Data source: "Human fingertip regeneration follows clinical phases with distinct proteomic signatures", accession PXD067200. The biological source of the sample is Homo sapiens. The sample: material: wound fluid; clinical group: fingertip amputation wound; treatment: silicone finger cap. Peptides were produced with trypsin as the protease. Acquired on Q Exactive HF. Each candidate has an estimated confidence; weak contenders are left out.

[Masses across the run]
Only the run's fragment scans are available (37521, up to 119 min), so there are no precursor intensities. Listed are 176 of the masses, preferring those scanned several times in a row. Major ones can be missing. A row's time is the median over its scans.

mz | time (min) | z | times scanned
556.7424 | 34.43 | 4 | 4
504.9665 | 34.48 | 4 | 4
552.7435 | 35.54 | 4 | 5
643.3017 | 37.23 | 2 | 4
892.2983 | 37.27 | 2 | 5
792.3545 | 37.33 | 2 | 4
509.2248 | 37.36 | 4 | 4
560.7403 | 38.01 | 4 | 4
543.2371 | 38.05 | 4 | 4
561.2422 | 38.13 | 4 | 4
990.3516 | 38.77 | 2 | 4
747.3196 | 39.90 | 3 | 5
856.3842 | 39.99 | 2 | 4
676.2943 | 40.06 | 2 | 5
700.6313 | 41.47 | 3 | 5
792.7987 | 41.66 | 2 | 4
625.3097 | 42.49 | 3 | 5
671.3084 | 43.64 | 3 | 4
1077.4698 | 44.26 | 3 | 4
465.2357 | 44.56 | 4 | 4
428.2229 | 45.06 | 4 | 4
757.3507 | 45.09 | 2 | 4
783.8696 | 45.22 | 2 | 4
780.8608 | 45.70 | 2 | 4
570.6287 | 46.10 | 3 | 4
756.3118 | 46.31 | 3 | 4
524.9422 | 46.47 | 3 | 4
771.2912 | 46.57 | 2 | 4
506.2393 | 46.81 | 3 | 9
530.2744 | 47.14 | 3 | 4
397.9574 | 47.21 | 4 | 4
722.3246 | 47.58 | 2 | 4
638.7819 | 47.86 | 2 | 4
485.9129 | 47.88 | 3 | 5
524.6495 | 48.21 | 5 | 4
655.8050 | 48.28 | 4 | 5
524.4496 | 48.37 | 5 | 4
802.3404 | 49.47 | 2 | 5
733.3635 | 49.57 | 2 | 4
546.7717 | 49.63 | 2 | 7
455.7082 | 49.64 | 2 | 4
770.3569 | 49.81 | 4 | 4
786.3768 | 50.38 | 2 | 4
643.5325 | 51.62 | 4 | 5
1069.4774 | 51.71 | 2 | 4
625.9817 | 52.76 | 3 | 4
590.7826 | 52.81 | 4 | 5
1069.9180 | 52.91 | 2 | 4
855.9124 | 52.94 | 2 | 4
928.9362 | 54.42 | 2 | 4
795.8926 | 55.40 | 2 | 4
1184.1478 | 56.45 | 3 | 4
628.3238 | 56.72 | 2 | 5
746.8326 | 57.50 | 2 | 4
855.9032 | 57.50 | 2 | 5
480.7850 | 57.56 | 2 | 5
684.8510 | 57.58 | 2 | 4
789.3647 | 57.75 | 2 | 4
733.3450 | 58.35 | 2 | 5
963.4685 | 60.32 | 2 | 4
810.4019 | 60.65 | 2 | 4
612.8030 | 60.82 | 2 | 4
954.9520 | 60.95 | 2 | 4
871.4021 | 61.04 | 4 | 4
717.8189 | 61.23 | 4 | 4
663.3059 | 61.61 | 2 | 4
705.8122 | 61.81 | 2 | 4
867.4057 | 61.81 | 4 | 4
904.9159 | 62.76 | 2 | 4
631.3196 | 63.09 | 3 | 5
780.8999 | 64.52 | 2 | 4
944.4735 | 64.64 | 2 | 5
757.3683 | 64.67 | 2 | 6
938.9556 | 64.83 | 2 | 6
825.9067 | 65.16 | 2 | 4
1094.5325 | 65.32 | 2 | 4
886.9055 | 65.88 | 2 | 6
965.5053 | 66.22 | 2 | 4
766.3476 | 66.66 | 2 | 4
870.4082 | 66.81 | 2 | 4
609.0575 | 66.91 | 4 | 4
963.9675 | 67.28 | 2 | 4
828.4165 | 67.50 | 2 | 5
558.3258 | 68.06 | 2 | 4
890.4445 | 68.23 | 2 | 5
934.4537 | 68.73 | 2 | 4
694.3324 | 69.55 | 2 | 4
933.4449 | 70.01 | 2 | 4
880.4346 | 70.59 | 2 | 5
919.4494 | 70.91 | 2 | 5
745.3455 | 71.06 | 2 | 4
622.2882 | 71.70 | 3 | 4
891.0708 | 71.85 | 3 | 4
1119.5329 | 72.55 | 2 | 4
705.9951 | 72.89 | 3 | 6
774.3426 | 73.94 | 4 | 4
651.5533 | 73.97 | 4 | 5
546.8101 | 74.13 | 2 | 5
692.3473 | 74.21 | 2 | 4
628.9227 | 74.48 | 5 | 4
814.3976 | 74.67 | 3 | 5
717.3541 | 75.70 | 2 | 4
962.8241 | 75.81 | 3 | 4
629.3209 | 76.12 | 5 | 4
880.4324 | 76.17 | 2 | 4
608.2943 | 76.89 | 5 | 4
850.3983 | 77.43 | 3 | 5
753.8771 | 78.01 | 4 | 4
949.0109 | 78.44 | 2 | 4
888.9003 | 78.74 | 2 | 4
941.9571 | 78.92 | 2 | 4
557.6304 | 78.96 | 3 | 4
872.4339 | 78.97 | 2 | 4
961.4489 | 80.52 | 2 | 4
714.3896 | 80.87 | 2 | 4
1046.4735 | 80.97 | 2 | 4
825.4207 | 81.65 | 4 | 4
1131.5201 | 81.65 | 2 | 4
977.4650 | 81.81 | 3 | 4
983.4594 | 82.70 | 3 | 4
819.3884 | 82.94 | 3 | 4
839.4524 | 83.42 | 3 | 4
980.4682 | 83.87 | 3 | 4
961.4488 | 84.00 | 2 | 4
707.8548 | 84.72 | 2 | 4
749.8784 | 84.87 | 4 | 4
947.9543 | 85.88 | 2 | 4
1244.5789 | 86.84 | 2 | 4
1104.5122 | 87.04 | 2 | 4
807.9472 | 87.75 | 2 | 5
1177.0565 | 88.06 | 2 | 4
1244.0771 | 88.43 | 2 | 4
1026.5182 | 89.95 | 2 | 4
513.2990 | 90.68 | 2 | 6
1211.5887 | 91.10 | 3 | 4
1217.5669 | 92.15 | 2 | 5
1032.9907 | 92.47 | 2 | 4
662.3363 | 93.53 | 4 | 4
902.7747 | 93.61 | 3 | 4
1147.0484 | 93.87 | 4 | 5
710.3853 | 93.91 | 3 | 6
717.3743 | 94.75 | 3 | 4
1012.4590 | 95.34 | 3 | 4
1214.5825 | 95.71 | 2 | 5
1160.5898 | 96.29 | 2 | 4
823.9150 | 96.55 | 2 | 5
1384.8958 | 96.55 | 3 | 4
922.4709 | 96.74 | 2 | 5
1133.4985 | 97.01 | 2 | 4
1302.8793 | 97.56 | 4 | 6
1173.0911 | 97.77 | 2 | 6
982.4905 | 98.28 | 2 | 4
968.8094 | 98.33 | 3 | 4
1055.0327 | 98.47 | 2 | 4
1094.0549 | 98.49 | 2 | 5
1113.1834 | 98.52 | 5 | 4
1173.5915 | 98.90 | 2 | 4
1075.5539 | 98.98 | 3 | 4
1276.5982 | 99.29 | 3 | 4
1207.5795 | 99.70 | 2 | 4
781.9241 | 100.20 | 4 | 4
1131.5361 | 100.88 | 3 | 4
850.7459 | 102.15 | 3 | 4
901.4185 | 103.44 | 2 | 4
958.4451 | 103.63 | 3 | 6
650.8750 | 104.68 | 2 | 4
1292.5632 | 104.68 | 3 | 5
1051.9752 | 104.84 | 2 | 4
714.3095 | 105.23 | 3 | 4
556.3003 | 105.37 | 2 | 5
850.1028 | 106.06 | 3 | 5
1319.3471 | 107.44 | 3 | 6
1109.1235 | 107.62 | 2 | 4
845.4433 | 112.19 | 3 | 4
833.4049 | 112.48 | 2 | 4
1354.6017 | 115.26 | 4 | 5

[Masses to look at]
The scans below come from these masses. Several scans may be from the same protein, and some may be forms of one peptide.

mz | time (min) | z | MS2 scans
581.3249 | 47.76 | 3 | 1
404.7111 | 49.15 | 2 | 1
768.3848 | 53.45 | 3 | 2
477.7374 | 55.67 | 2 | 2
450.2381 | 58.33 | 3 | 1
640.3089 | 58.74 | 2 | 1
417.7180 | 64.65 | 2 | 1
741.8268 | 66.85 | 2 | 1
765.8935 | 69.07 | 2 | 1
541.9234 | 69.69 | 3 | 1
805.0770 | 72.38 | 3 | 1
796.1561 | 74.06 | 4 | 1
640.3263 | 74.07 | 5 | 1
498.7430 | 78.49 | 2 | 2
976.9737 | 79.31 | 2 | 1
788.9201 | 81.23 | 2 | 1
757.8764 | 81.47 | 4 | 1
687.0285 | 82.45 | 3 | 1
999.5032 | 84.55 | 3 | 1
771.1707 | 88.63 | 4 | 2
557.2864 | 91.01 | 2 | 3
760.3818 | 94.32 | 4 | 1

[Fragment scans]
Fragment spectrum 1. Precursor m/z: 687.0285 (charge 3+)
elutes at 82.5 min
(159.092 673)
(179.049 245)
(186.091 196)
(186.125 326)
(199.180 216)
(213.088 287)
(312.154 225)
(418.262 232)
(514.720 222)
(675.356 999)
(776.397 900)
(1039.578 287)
Best match: GKIPDVPGFSWVTPC[Carbamidomethyl]ISAK
Posterior probability: 0.60
Close rivals: -
Ion assignments: 675.356 [y6], 776.397 [y7], 159.092 [immonium W], 186.125 [b2], 213.088 [int(PD)], 418.262 [y4], 312.154 [int(PDV)]

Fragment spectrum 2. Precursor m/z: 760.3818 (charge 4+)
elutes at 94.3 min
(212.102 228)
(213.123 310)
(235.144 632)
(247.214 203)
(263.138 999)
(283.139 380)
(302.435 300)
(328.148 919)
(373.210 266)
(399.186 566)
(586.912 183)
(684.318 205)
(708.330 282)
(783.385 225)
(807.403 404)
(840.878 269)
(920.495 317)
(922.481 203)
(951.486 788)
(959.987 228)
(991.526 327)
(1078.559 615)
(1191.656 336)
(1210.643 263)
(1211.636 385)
Best match: [Acetyl]-VADALTNAVAHVDDMPNALSALSDLHAHK
Posterior probability: 0.35
Close rivals: -
Ion assignments: 328.148 [b3], 951.486 [b10-NH3], 1078.559 [y10], 399.186 [b4], 807.403 [y7], 283.139 [int(PNA)], 1191.656 [y11], 991.526 [y9], 920.495 [y8], 213.123 [b2], 212.102 [int(PN)]

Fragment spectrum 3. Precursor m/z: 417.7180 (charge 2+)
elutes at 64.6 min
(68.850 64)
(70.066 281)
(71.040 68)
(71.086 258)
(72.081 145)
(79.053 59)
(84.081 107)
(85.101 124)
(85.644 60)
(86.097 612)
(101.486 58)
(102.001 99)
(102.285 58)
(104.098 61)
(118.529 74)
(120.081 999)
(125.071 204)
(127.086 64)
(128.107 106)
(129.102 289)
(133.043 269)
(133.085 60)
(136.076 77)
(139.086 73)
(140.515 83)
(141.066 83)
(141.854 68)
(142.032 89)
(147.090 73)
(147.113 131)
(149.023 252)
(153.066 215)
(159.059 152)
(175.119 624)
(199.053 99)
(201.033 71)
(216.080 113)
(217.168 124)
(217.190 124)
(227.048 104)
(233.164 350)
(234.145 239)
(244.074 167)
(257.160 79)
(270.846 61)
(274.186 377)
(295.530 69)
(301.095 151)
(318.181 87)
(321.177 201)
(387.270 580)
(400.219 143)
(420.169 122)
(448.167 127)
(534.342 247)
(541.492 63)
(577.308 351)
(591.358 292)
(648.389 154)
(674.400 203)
Best match: [Delta:H(2)C(2)]-C[Carbamidomethyl]GGFLVR
Posterior probability: 0.85
Close rivals: -
Ion assignments: 120.081 [immonium F], 175.119 [y1], 86.097 [immonium L/I], 387.270 [y3], 274.186 [y2], 591.358 [y5], 133.043 [immonium C(cam)], 534.342 [y4], 244.074 [b2], 648.389 [y6], 159.059 [a1], 301.095 [b3], 72.081 [immonium V], 448.167 [b4], 420.169 [a4], 216.080 [a2], 318.181 [int(GFL)], 257.160 [y2-NH3]

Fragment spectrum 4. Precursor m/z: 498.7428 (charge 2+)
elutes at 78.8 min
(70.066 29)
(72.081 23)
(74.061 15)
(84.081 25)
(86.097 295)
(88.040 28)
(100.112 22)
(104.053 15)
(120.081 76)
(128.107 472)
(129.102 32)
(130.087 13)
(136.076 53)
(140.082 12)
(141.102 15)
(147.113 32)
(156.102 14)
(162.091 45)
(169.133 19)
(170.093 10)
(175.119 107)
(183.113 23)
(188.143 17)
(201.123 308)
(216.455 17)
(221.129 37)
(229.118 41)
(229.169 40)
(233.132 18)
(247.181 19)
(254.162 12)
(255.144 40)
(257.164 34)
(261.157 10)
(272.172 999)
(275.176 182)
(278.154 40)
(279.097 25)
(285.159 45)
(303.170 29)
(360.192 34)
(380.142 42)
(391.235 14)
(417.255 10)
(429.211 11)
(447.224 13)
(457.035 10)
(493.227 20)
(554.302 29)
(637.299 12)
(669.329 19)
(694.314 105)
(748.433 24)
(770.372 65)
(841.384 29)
Best match: [Acetyl]-IFGSYDPR
Posterior probability: 0.90
Close rivals: -
Ion assignments: 272.172 [y2], 128.107 [a1], 86.097 [immonium L/I], 275.176 [a2], 175.119 [y1], 694.314 [y6], 120.081 [immonium F], 136.076 [immonium Y], 285.159 [b2-H2O], 255.144 [y2-NH3], 360.192 [b3], 303.170 [b2], 70.066 [immonium P], 841.384 [y7], 88.040 [immonium D], 279.097 [int(YD)], 156.102 [b1], 447.224 [b4], 254.162 [y2-H2O], 637.299 [y5], 429.211 [b4-H2O]

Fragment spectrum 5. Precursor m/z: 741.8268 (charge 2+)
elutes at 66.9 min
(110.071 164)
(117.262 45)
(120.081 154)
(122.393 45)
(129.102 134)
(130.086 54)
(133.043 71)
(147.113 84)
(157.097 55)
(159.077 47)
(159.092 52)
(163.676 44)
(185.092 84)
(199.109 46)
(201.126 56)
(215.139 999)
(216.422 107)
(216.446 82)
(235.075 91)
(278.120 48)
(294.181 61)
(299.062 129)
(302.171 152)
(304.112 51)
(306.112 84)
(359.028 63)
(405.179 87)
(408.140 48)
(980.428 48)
Best match: M[Oxidation]SAVEGIC[Carbamidomethyl]TSESPV
Posterior probability: 0.85
Close rivals: -
Ion assignments: 215.139 [y2], 302.171 [y3], 235.075 [b2], 405.179 [b4], 185.092 [int(SP)], 306.112 [b3], 133.043 [immonium C(cam)], 157.097 [int(SP-CO)], 304.112 [int(SES)], 278.120 [a3], 159.077 [int(SA)]

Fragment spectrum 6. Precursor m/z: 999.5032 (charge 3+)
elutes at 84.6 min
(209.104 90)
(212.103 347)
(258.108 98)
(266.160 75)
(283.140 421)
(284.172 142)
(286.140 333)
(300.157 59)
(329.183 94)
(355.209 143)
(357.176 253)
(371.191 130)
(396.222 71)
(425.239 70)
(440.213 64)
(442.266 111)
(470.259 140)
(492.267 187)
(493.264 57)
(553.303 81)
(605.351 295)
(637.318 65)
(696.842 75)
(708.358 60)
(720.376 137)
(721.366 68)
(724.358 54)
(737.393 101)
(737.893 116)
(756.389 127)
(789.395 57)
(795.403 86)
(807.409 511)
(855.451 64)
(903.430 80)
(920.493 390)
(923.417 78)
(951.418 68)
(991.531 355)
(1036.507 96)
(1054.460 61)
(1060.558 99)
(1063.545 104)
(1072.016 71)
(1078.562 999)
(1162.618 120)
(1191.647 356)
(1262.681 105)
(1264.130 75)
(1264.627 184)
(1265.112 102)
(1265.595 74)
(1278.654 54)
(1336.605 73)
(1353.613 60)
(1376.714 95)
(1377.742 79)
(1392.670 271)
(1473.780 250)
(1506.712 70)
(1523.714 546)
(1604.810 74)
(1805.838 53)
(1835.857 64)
Best match: VADALTNAVAHVDDMPNALSALSDLHAHK
Posterior probability: 0.99
Close rivals: -
Ion assignments: 1078.562 [y10], 1523.714 [b15], 807.409 [y7], 283.140 [int(PNA)], 920.493 [y8], 1191.647 [y11], 991.531 [y9], 212.103 [int(PN)], 286.140 [b3], 605.351 [y5], 1392.670 [b14], 357.176 [b4], 1473.780 [y14], 492.267 [y4], 1264.627 [y24(2+) M+1], 355.209 [y3], 284.172 [y2], 470.259 [b5], 720.376 [y6], 371.191 [int(ADAL)], 756.389 [b8], 1162.618 [b12], 737.893 [y14(2+) M+1], 442.266 [a5], 1262.681 [y12], 1063.545 [b11], 737.393 [y14(2+)], 1060.558 [y10-H2O], 258.108 [int(ADA)], 1376.714 [y13], 329.183 [a4], 209.104 [int(AH)], 553.303 [b6-H2O], 903.430 [b18(2+)], 696.842 [b14(2+)], 266.160 [y2-H2O], 1264.130 [y24(2+)], 1604.810 [y15], 396.222 [int(PNAL)], 855.451 [b9], 300.157 [int(DAL)], 789.395 [y7-H2O], 1805.838 [b18]

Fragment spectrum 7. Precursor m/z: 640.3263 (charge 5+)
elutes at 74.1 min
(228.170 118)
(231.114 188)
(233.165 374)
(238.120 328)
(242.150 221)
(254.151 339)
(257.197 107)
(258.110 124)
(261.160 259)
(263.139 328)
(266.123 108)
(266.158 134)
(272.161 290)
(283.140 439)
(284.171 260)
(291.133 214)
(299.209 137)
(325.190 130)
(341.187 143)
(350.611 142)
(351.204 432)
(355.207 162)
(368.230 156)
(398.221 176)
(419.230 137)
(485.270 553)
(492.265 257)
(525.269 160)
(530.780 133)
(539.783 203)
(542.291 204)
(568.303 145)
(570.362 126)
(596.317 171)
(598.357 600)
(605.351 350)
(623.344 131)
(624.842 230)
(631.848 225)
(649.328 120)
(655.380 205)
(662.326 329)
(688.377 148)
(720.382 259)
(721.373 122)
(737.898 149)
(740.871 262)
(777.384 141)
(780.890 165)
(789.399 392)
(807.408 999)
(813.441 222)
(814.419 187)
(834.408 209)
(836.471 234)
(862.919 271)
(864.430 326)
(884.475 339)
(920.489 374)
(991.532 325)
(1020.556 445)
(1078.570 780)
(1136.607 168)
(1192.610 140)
Compared with scan 6, this peptide measures about 201.11 Da heavier. The peaks in common include that scan's y3, y4, y5, y6, y7, y8, y9 and y10.
Best match: KVADALTNAVAH[Carbamidomethyl]VDDM[Oxidation]PNALSALSDLHAHK
Posterior probability: 0.65
Close rivals: -
Ion assignments: 807.408 [y7], 1078.570 [y10], 598.357 [b6], 485.270 [b5], 283.140 [int(PNA)], 789.399 [b15(2+)], 920.489 [y8], 605.351 [y5], 254.151 [int(ALS-H2O)], 884.475 [b9], 238.120 [y4-NH3(2+)], 991.532 [y9], 272.161 [int(ALS)], 862.919 [b16(2+)], 284.171 [y2], 720.382 [y6], 492.265 [y4], 624.842 [b12(2+)], 631.848 [y12(2+)], 813.441 [b8], 242.150 [int(AVA)], 539.783 [y10(2+)], 398.221 [b8-H2O(2+)], 596.317 [y11(2+)], 780.890 [b15-NH3(2+)], 355.207 [y3], 299.209 [b3], 530.780 [y10-H2O(2+)], 623.344 [y12-NH3(2+)], 570.362 [a6], 258.110 [int(ADA)], 228.170 [b2], 266.123 [int(AH[Carbamidomethyl])]

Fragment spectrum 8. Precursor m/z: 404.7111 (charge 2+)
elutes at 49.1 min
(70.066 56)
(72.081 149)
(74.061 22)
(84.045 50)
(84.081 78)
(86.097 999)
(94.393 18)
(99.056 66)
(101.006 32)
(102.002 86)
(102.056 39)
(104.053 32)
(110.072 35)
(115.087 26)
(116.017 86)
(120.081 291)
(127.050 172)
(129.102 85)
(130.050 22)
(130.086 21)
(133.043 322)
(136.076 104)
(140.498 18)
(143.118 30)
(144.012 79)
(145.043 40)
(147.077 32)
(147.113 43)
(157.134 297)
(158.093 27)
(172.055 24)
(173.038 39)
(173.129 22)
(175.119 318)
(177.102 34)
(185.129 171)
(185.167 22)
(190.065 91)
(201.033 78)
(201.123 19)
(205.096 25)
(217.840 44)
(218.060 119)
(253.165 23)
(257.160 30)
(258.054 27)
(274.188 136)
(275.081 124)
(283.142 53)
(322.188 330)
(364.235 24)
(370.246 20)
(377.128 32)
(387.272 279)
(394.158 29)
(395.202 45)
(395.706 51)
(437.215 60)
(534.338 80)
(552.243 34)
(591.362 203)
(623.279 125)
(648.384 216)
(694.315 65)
Relative to scan 3, the neutral mass is about 26.01 Da lighter. The peaks in common include that scan's y1, y2, y3, y4, y5 and y6. Shifted by that mass: that scan's b2 to 218.060, b3 to 275.081.
Best match: C[Carbamidomethyl]GGFLVR
Posterior probability: 0.99
Close rivals: -
Ion assignments: 86.097 [immonium L/I], 133.043 [a1], 175.119 [y1], 120.081 [immonium F], 387.272 [y3], 648.384 [y6], 591.362 [y5], 72.081 [immonium V], 274.188 [y2], 275.081 [b3], 218.060 [b2], 190.065 [a2], 534.338 [y4], 395.706 [prec-H2O(2+)], 177.102 [int(GF-CO)], 257.160 [y2-NH3], 158.093 [y1-NH3], 205.096 [int(GF)], 370.246 [y3-NH3]
Apparently also in the isolation window: LAADDFR, 2+, precursor 404.20. Ions: 185.129 [b2], 322.188 [y2], 437.215 [y3], 552.243 [y4], 623.279 [y5], 694.315 [y6]

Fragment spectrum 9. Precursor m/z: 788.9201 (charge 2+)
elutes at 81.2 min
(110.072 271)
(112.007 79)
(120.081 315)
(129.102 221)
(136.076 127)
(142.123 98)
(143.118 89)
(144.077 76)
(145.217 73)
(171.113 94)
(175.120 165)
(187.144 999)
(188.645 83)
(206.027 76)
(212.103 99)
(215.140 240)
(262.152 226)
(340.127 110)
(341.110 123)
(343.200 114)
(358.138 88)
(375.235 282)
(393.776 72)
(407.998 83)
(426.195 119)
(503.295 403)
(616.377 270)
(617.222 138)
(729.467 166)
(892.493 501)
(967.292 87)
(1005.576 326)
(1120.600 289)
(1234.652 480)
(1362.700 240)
Best match: TIQNDIM[Dioxidation]LLQLSR
Posterior probability: 0.90
Close rivals: -
Ion assignments: 187.144 [a2], 892.493 [y7], 1234.652 [y10], 503.295 [y4], 1005.576 [y8], 1120.600 [y9], 375.235 [y3], 616.377 [y5], 1362.700 [y11], 215.140 [b2], 262.152 [y2], 729.467 [y6], 175.120 [y1], 343.200 [b3], 358.138 [int(QND)]

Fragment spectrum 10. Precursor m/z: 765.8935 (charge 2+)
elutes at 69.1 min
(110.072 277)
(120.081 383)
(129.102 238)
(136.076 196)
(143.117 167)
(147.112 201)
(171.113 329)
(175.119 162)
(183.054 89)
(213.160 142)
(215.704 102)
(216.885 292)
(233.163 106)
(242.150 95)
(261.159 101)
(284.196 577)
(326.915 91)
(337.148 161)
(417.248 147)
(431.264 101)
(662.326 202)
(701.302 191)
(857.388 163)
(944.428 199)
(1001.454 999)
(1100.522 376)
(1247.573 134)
Best match: unknown

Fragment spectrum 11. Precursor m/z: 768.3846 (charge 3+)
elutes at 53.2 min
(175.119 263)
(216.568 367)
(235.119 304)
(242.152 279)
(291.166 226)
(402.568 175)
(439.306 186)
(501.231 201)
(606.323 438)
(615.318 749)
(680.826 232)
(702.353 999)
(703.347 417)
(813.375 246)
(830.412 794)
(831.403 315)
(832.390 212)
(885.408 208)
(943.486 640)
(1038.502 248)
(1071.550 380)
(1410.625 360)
Best match: PHSRPYM[Oxidation]AYLQIQSPAGQSR
Posterior probability: 0.85
Close rivals: -
Ion assignments: 702.353 [y7], 830.412 [y8], 615.318 [y6], 943.486 [y9], 1071.550 [y10], 235.119 [b2], 242.152 [int(LQ)], 175.119 [y1], 813.375 [y8-NH3], 680.826 [b11(2+)], 885.408 [b7]

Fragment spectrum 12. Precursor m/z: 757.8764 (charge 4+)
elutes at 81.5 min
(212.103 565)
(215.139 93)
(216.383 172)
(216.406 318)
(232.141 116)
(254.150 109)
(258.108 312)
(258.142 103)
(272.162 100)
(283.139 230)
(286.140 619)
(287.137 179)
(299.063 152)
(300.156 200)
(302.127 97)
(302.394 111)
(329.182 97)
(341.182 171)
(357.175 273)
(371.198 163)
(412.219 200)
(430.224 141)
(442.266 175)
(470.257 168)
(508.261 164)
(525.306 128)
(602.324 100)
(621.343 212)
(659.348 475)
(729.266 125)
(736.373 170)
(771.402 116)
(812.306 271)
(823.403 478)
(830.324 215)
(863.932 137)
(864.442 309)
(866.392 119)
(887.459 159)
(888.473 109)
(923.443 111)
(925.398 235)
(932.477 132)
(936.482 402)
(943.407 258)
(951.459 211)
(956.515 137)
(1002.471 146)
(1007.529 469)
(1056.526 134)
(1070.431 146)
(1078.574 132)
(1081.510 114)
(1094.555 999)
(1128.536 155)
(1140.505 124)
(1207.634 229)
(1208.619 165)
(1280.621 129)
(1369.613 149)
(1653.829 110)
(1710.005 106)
Best match: VADALTNAVAHVDDM[Oxidation]PNALSALSDLHAH[Oxidation]K
Posterior probability: 0.30
Close rivals: VADALTNAVAHVDDM[Oxidation]PNALSALSDLH[Oxidation]AHK - 0.05
Ion assignments for the leading candidate: 1094.555 [y10], 286.140 [b3], 823.403 [y7], 1007.529 [y9], 936.482 [y8], 258.108 [int(ADA)], 357.175 [b4], 283.139 [y2-NH3], 1207.634 [y11], 621.343 [y5], 300.156 [int(DAL)], 442.266 [a5], 736.373 [y6], 470.257 [b5], 508.261 [y4], 371.198 [y3], 1128.536 [y21-NH3(2+)], 1002.471 [b20-H2O(2+)], 254.150 [int(ALS-H2O)], 258.142 [a3], 272.162 [int(ALS)], 329.182 [a4]

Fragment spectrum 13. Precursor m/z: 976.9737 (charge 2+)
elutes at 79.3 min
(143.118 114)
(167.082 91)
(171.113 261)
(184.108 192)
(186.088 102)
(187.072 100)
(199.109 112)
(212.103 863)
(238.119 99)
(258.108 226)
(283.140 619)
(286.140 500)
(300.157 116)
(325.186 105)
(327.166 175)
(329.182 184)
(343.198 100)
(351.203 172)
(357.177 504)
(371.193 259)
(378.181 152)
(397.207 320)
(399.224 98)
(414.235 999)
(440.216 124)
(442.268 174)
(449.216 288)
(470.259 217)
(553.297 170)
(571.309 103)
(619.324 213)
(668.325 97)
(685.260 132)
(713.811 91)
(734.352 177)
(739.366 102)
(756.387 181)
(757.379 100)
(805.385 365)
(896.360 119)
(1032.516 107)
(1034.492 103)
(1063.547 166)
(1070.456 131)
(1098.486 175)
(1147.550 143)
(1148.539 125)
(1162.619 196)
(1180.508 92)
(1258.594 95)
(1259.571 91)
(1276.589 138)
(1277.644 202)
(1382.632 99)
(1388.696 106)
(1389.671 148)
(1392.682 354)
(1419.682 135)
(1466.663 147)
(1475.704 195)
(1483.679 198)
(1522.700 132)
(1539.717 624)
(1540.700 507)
Compared with scan 6, the neutral mass is about 1043.55 Da lighter. Shared peaks include scan 6's b3, b4, b5, b8, b11, b12 and b14.
Best match: VADALTNAVAHVDDM[Oxidation]PNAL
Posterior probability: 0.99
Close rivals: -
Ion assignments: 414.235 [y4], 212.103 [int(PN)], 1539.717 [b15], 283.140 [int(PNA)], 357.177 [b4], 286.140 [b3], 1392.682 [b14], 397.207 [y4-NH3], 171.113 [b2], 371.193 [int(ADAL)], 258.108 [int(ADA)], 470.259 [b5], 1277.644 [b13], 1483.679 [y14], 1162.619 [b12], 1475.704 [b15-CH4SO], 184.108 [int(PN-CO)], 329.182 [a4], 756.387 [b8], 1098.486 [y10], 442.268 [a5], 553.297 [b6-H2O], 1063.547 [b11], 1466.663 [y14-NH3], 1419.682 [y14-CH4SO], 1522.700 [b15-NH3], 300.157 [y3-NH3], 143.118 [a2], 1034.492 [y10-CH4SO], 571.309 [b6], 739.366 [b8-NH3], 186.088 [int(NA)], 187.072 [int(AD)], 1382.632 [y13], 668.325 [b7-NH3]

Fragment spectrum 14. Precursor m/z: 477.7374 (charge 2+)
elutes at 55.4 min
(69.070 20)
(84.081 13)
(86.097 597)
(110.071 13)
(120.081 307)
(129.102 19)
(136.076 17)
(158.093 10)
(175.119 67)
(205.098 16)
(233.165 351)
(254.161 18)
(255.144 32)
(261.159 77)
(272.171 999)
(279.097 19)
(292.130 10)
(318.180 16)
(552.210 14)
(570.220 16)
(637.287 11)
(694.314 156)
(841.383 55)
Relative to scan 4, this peptide measures about 42.01 Da lighter. Recurring here: that scan's y1, y2, y5, y6 and y7. Moved by the same mass: scan 4's b2 to 261.159, b3 to 318.180.
Best match: IFGSYDPR
Posterior probability: 0.99
Close rivals: -
Ion assignments: 272.171 [y2], 86.097 [immonium L/I], 233.165 [a2], 120.081 [immonium F], 694.314 [y6], 261.159 [b2], 175.119 [y1], 841.383 [y7], 255.144 [y2-NH3], 279.097 [int(YD)], 254.161 [y2-H2O], 136.076 [immonium Y], 318.180 [b3], 205.098 [int(FG)], 637.287 [y5], 292.130 [int(FGS)], 158.093 [y1-NH3]

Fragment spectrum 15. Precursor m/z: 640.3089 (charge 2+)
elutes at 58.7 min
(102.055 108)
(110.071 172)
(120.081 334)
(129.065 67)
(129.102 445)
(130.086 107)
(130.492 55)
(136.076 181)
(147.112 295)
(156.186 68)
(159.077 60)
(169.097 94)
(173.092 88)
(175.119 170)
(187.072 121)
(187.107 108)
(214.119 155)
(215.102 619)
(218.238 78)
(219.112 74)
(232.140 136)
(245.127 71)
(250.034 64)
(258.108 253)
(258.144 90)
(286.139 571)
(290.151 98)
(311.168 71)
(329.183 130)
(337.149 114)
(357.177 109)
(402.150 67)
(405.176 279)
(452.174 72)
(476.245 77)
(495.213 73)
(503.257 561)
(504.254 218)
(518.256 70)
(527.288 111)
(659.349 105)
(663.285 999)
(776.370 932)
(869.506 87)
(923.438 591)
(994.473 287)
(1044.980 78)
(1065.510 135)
Best match: VDAAFIC[Carbamidomethyl]PGSSR
Posterior probability: 0.99
Close rivals: -
Ion assignments: 663.285 [y6], 776.370 [y7], 215.102 [b2], 923.438 [y8], 286.139 [b3], 503.257 [y5], 120.081 [immonium F], 994.473 [y9], 405.176 [int(DAAF)], 258.108 [int(DAA)], 175.119 [y1], 1065.510 [y10], 329.183 [a4], 187.072 [int(DA)], 357.177 [b4], 187.107 [a2], 290.151 [int(AAF)], 258.144 [a3], 219.112 [int(AF)], 245.127 [y2-NH3], 159.077 [int(DA-CO)]

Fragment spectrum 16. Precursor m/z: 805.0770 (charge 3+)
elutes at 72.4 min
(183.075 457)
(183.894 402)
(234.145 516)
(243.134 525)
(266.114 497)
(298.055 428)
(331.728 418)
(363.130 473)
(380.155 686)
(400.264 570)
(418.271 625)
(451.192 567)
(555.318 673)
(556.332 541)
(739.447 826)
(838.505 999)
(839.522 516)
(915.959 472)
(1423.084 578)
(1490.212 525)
Best match: unknown

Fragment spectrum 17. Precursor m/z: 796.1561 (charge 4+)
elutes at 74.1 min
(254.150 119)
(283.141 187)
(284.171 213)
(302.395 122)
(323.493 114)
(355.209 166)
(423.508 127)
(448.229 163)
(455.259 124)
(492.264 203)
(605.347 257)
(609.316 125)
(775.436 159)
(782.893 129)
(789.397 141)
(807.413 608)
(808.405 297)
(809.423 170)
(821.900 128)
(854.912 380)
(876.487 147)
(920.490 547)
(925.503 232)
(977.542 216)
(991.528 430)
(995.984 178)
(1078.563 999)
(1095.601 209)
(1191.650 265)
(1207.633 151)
Best match: K[Carbamidomethyl]VADALTNAVAHVDDMPNALSALSDLHAHK
Posterior probability: 0.15
Close rivals: KVADALTNAVAH[Carbamidomethyl]VDDMPNALSALSDLHAHK - 0.15; [Carbamidomethyl]-KVADALTNAVAHVDDMPNALSALSDLHAHK - 0.05
Ion assignments for the leading candidate: 1078.563 [y10], 807.413 [y7], 920.490 [y8], 991.528 [y9], 854.912 [b16(2+)], 1191.650 [y11], 605.347 [y5], 284.171 [y2], 492.264 [y4], 283.141 [int(PNA)], 995.984 [b19(2+)], 355.209 [y3], 789.397 [b15(2+)]

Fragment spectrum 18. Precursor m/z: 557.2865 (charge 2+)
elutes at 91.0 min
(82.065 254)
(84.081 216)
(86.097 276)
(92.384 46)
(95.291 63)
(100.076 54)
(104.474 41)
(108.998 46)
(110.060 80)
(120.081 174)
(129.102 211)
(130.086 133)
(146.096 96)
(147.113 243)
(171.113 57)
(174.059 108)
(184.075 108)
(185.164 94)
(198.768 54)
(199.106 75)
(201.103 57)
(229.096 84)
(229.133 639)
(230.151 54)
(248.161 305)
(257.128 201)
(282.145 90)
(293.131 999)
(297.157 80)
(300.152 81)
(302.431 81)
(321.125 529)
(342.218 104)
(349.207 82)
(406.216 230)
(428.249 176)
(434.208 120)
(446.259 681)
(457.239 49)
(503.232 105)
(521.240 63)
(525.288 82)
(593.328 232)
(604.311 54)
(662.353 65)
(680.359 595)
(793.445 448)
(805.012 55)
Best match: [Acetyl]-MFLSFPTTK
Posterior probability: 0.90
Close rivals: -
Ion assignments: 293.131 [a2], 446.259 [y4], 680.359 [y6], 321.125 [b2], 793.445 [y7], 248.161 [y2], 86.097 [immonium L/I], 147.113 [y1], 593.328 [y5], 406.216 [a3], 84.081 [immonium K-NH3], 129.102 [y1-H2O], 428.249 [y4-H2O], 120.081 [immonium F], 130.086 [y1-NH3], 434.208 [b3], 174.059 [b1], 503.232 [b4-H2O], 282.145 [int(PTT-H2O)], 349.207 [y3], 300.152 [int(PTT)], 199.106 [int(PT)], 662.353 [y6-H2O], 521.240 [b4], 171.113 [int(PT-CO)], 230.151 [y2-H2O]

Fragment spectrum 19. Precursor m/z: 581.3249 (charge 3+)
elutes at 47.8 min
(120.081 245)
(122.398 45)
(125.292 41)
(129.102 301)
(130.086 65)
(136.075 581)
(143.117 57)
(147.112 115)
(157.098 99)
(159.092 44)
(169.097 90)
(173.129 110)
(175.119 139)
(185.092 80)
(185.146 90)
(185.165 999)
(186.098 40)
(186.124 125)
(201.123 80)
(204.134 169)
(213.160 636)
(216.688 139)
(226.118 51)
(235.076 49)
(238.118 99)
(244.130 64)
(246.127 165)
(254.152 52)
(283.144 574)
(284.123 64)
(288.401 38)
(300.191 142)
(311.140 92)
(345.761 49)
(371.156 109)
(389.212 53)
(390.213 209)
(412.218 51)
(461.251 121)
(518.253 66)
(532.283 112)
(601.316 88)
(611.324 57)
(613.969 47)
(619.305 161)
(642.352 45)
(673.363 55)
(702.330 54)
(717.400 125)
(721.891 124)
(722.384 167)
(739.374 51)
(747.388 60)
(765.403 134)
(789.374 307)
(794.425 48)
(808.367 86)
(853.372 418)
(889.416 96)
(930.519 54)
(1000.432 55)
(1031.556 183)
Best match: VLSPADKTNVK[Carbamidomethyl]AAWGK
Posterior probability: 0.90
Close rivals: -
Ion assignments: 185.165 [a2], 213.160 [b2], 129.102 [y1-H2O], 390.213 [y3], 1031.556 [y9], 204.134 [y2], 300.191 [b3], 765.403 [y14(2+)], 186.124 [y2-H2O], 717.400 [y6], 721.891 [y13(2+)], 461.251 [y4], 147.112 [y1], 532.283 [y5], 371.156 [int(SPAD)], 130.086 [y1-NH3], 284.123 [int(PAD)], 673.363 [y12(2+)], 930.519 [y8], 412.218 [int(PADK)], 159.092 [immonium W]

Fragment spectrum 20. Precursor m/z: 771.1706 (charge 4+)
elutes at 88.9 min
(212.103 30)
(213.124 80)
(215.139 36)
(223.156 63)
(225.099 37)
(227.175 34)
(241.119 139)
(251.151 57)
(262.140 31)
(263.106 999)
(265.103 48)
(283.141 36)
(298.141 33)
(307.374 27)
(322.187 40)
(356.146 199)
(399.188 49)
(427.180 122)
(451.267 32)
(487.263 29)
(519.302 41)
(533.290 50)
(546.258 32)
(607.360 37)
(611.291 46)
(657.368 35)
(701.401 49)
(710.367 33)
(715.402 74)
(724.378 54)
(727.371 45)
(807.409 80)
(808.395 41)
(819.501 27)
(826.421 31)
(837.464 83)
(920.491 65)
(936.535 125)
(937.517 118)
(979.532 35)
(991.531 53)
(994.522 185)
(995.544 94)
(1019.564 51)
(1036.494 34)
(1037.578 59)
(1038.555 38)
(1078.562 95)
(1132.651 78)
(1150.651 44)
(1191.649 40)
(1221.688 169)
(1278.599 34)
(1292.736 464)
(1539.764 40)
Best match: LLSHC[Carbamidomethyl]LLVTLAAHLPAEFTPAVH[Carbamidomethyl]ASLDK
Posterior probability: 0.70
Close rivals: -
Ion assignments: 1292.736 [b12], 994.522 [y9], 1221.688 [b11], 936.535 [b8], 1078.562 [y10-NH3], 837.464 [b7], 1132.651 [b10-H2O], 715.402 [b13(2+)], 1037.578 [b9], 724.378 [b6], 1019.564 [b9-H2O], 533.290 [y5], 611.291 [b5], 727.371 [y6], 1150.651 [b10], 519.302 [b9(2+)], 1539.764 [y14], 322.187 [int(AHL)], 227.175 [b2], 298.141 [int(PAE)], 546.258 [int(PAEFT)], 451.267 [b4], 262.140 [y2]

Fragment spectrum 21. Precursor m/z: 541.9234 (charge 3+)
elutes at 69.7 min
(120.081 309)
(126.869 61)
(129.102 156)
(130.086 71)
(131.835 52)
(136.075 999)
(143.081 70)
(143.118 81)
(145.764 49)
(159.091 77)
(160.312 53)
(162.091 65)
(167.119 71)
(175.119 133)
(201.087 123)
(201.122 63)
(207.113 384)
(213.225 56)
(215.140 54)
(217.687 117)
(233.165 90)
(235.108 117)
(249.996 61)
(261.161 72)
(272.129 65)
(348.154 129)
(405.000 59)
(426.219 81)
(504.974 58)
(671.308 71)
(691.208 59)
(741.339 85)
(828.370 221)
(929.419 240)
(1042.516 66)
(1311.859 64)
Best match: YAAEFLTSWENHR
Posterior probability: 0.99
Close rivals: -
Ion assignments: 136.075 [immonium Y], 207.113 [a2], 120.081 [immonium F], 929.419 [y7], 828.370 [y6], 175.119 [y1], 348.154 [int(AEF)], 201.087 [int(AE)], 235.108 [b2], 233.165 [int(FL-CO)], 741.339 [y5], 426.219 [y3], 159.091 [immonium W], 261.161 [int(FL)], 143.081 [int(AA)], 1042.516 [y8], 215.140 [int(LT)]

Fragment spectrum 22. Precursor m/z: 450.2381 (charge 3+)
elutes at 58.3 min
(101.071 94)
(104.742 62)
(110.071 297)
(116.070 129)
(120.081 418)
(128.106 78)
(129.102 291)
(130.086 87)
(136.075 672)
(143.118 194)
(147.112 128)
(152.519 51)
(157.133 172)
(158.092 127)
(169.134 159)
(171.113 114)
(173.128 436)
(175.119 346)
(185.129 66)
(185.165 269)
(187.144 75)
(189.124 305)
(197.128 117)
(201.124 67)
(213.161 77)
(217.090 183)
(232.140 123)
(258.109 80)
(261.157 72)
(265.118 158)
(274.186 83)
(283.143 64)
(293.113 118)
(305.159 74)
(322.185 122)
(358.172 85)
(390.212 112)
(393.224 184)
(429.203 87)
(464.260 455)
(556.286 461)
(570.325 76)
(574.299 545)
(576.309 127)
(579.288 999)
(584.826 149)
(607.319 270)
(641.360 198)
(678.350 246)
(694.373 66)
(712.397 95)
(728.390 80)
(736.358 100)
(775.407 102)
Best match: KNFPSPVDAAFR
Posterior probability: 0.99
Close rivals: -
Ion assignments: 579.288 [y5], 574.299 [b5], 556.286 [b5-H2O], 464.260 [y4], 120.081 [immonium F], 175.119 [y1], 678.350 [y6], 393.224 [y3], 169.134 [int(PV-CO)], 158.092 [y1-NH3], 322.185 [y2], 197.128 [int(PV)], 390.212 [b3], 775.407 [y7], 258.109 [int(DAA)], 305.159 [y2-NH3]

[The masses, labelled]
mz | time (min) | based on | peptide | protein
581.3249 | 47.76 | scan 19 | VLSPADKTNVK[Carbamidomethyl]AAWGK | HBA1 (or a close relative)
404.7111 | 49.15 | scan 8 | C[Carbamidomethyl]GGFLVR | CTSG
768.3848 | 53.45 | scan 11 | PHSRPYM[Oxidation]AYLQIQSPAGQSR | CTSG
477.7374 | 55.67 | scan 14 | IFGSYDPR | CTSG
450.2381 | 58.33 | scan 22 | KNFPSPVDAAFR | HPX
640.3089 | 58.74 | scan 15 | VDAAFIC[Carbamidomethyl]PGSSR | HPX
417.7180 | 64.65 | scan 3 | [Delta:H(2)C(2)]-C[Carbamidomethyl]GGFLVR | CTSG
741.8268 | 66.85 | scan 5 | M[Oxidation]SAVEGIC[Carbamidomethyl]TSESPV | C5
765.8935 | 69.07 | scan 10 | not assigned | -
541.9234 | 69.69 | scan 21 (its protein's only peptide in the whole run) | YAAEFLTSWENHR | ANO10 (rests on one peptide)
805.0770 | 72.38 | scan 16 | not assigned | -
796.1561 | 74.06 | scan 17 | K[Carbamidomethyl]VADALTNAVAHVDDMPNALSALSDLHAHK (only a guess) | HBA1 (or a close relative), if the peptide is right
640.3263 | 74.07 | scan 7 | KVADALTNAVAH[Carbamidomethyl]VDDM[Oxidation]PNALSALSDLHAHK (uncertain) | HBA1 (or a close relative), if the peptide is right
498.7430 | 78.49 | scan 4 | [Acetyl]-IFGSYDPR | CTSG
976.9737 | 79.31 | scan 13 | VADALTNAVAHVDDM[Oxidation]PNAL | HBA1 (or a close relative)
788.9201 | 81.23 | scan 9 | TIQNDIM[Dioxidation]LLQLSR | CTSG
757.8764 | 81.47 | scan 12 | VADALTNAVAHVDDM[Oxidation]PNALSALSDLHAH[Oxidation]K (only a guess) | HBA1 (or a close relative), if the peptide is right
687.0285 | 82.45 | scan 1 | GKIPDVPGFSWVTPC[Carbamidomethyl]ISAK (uncertain) | ARG1, if the peptide is right
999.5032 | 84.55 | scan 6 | VADALTNAVAHVDDMPNALSALSDLHAHK | HBA1 (or a close relative)
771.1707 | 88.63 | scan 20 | LLSHC[Carbamidomethyl]LLVTLAAHLPAEFTPAVH[Carbamidomethyl]ASLDK (uncertain) | HBA1 (or a close relative), if the peptide is right
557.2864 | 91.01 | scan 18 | [Acetyl]-MFLSFPTTK | HBA1 (or a close relative)
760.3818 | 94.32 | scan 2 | [Acetyl]-VADALTNAVAHVDDMPNALSALSDLHAHK (only a guess) | HBA1 (or a close relative), if the peptide is right

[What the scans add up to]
- Scans 3, 4, 8, 9, 11 and 14: 4 peptides of Cathepsin G (CTSG, P08311). These scans cover residues 29-55, 104-116 and 175-182 of its 255 residues.
- Scans 6, 13, 18 and 19: 4 peptides of Hemoglobin subunit alpha (HBA1, P69905). These scans cover residues 2-17, 33-41 and 63-91 of its 142 residues. Scans 2, 7, 12, 17 and 20 may belong here too.
- Scans 15 and 22: 2 peptides of Hemopexin (HPX, P02790). These scans cover residues 91-102 and 360-371 of its 462 residues.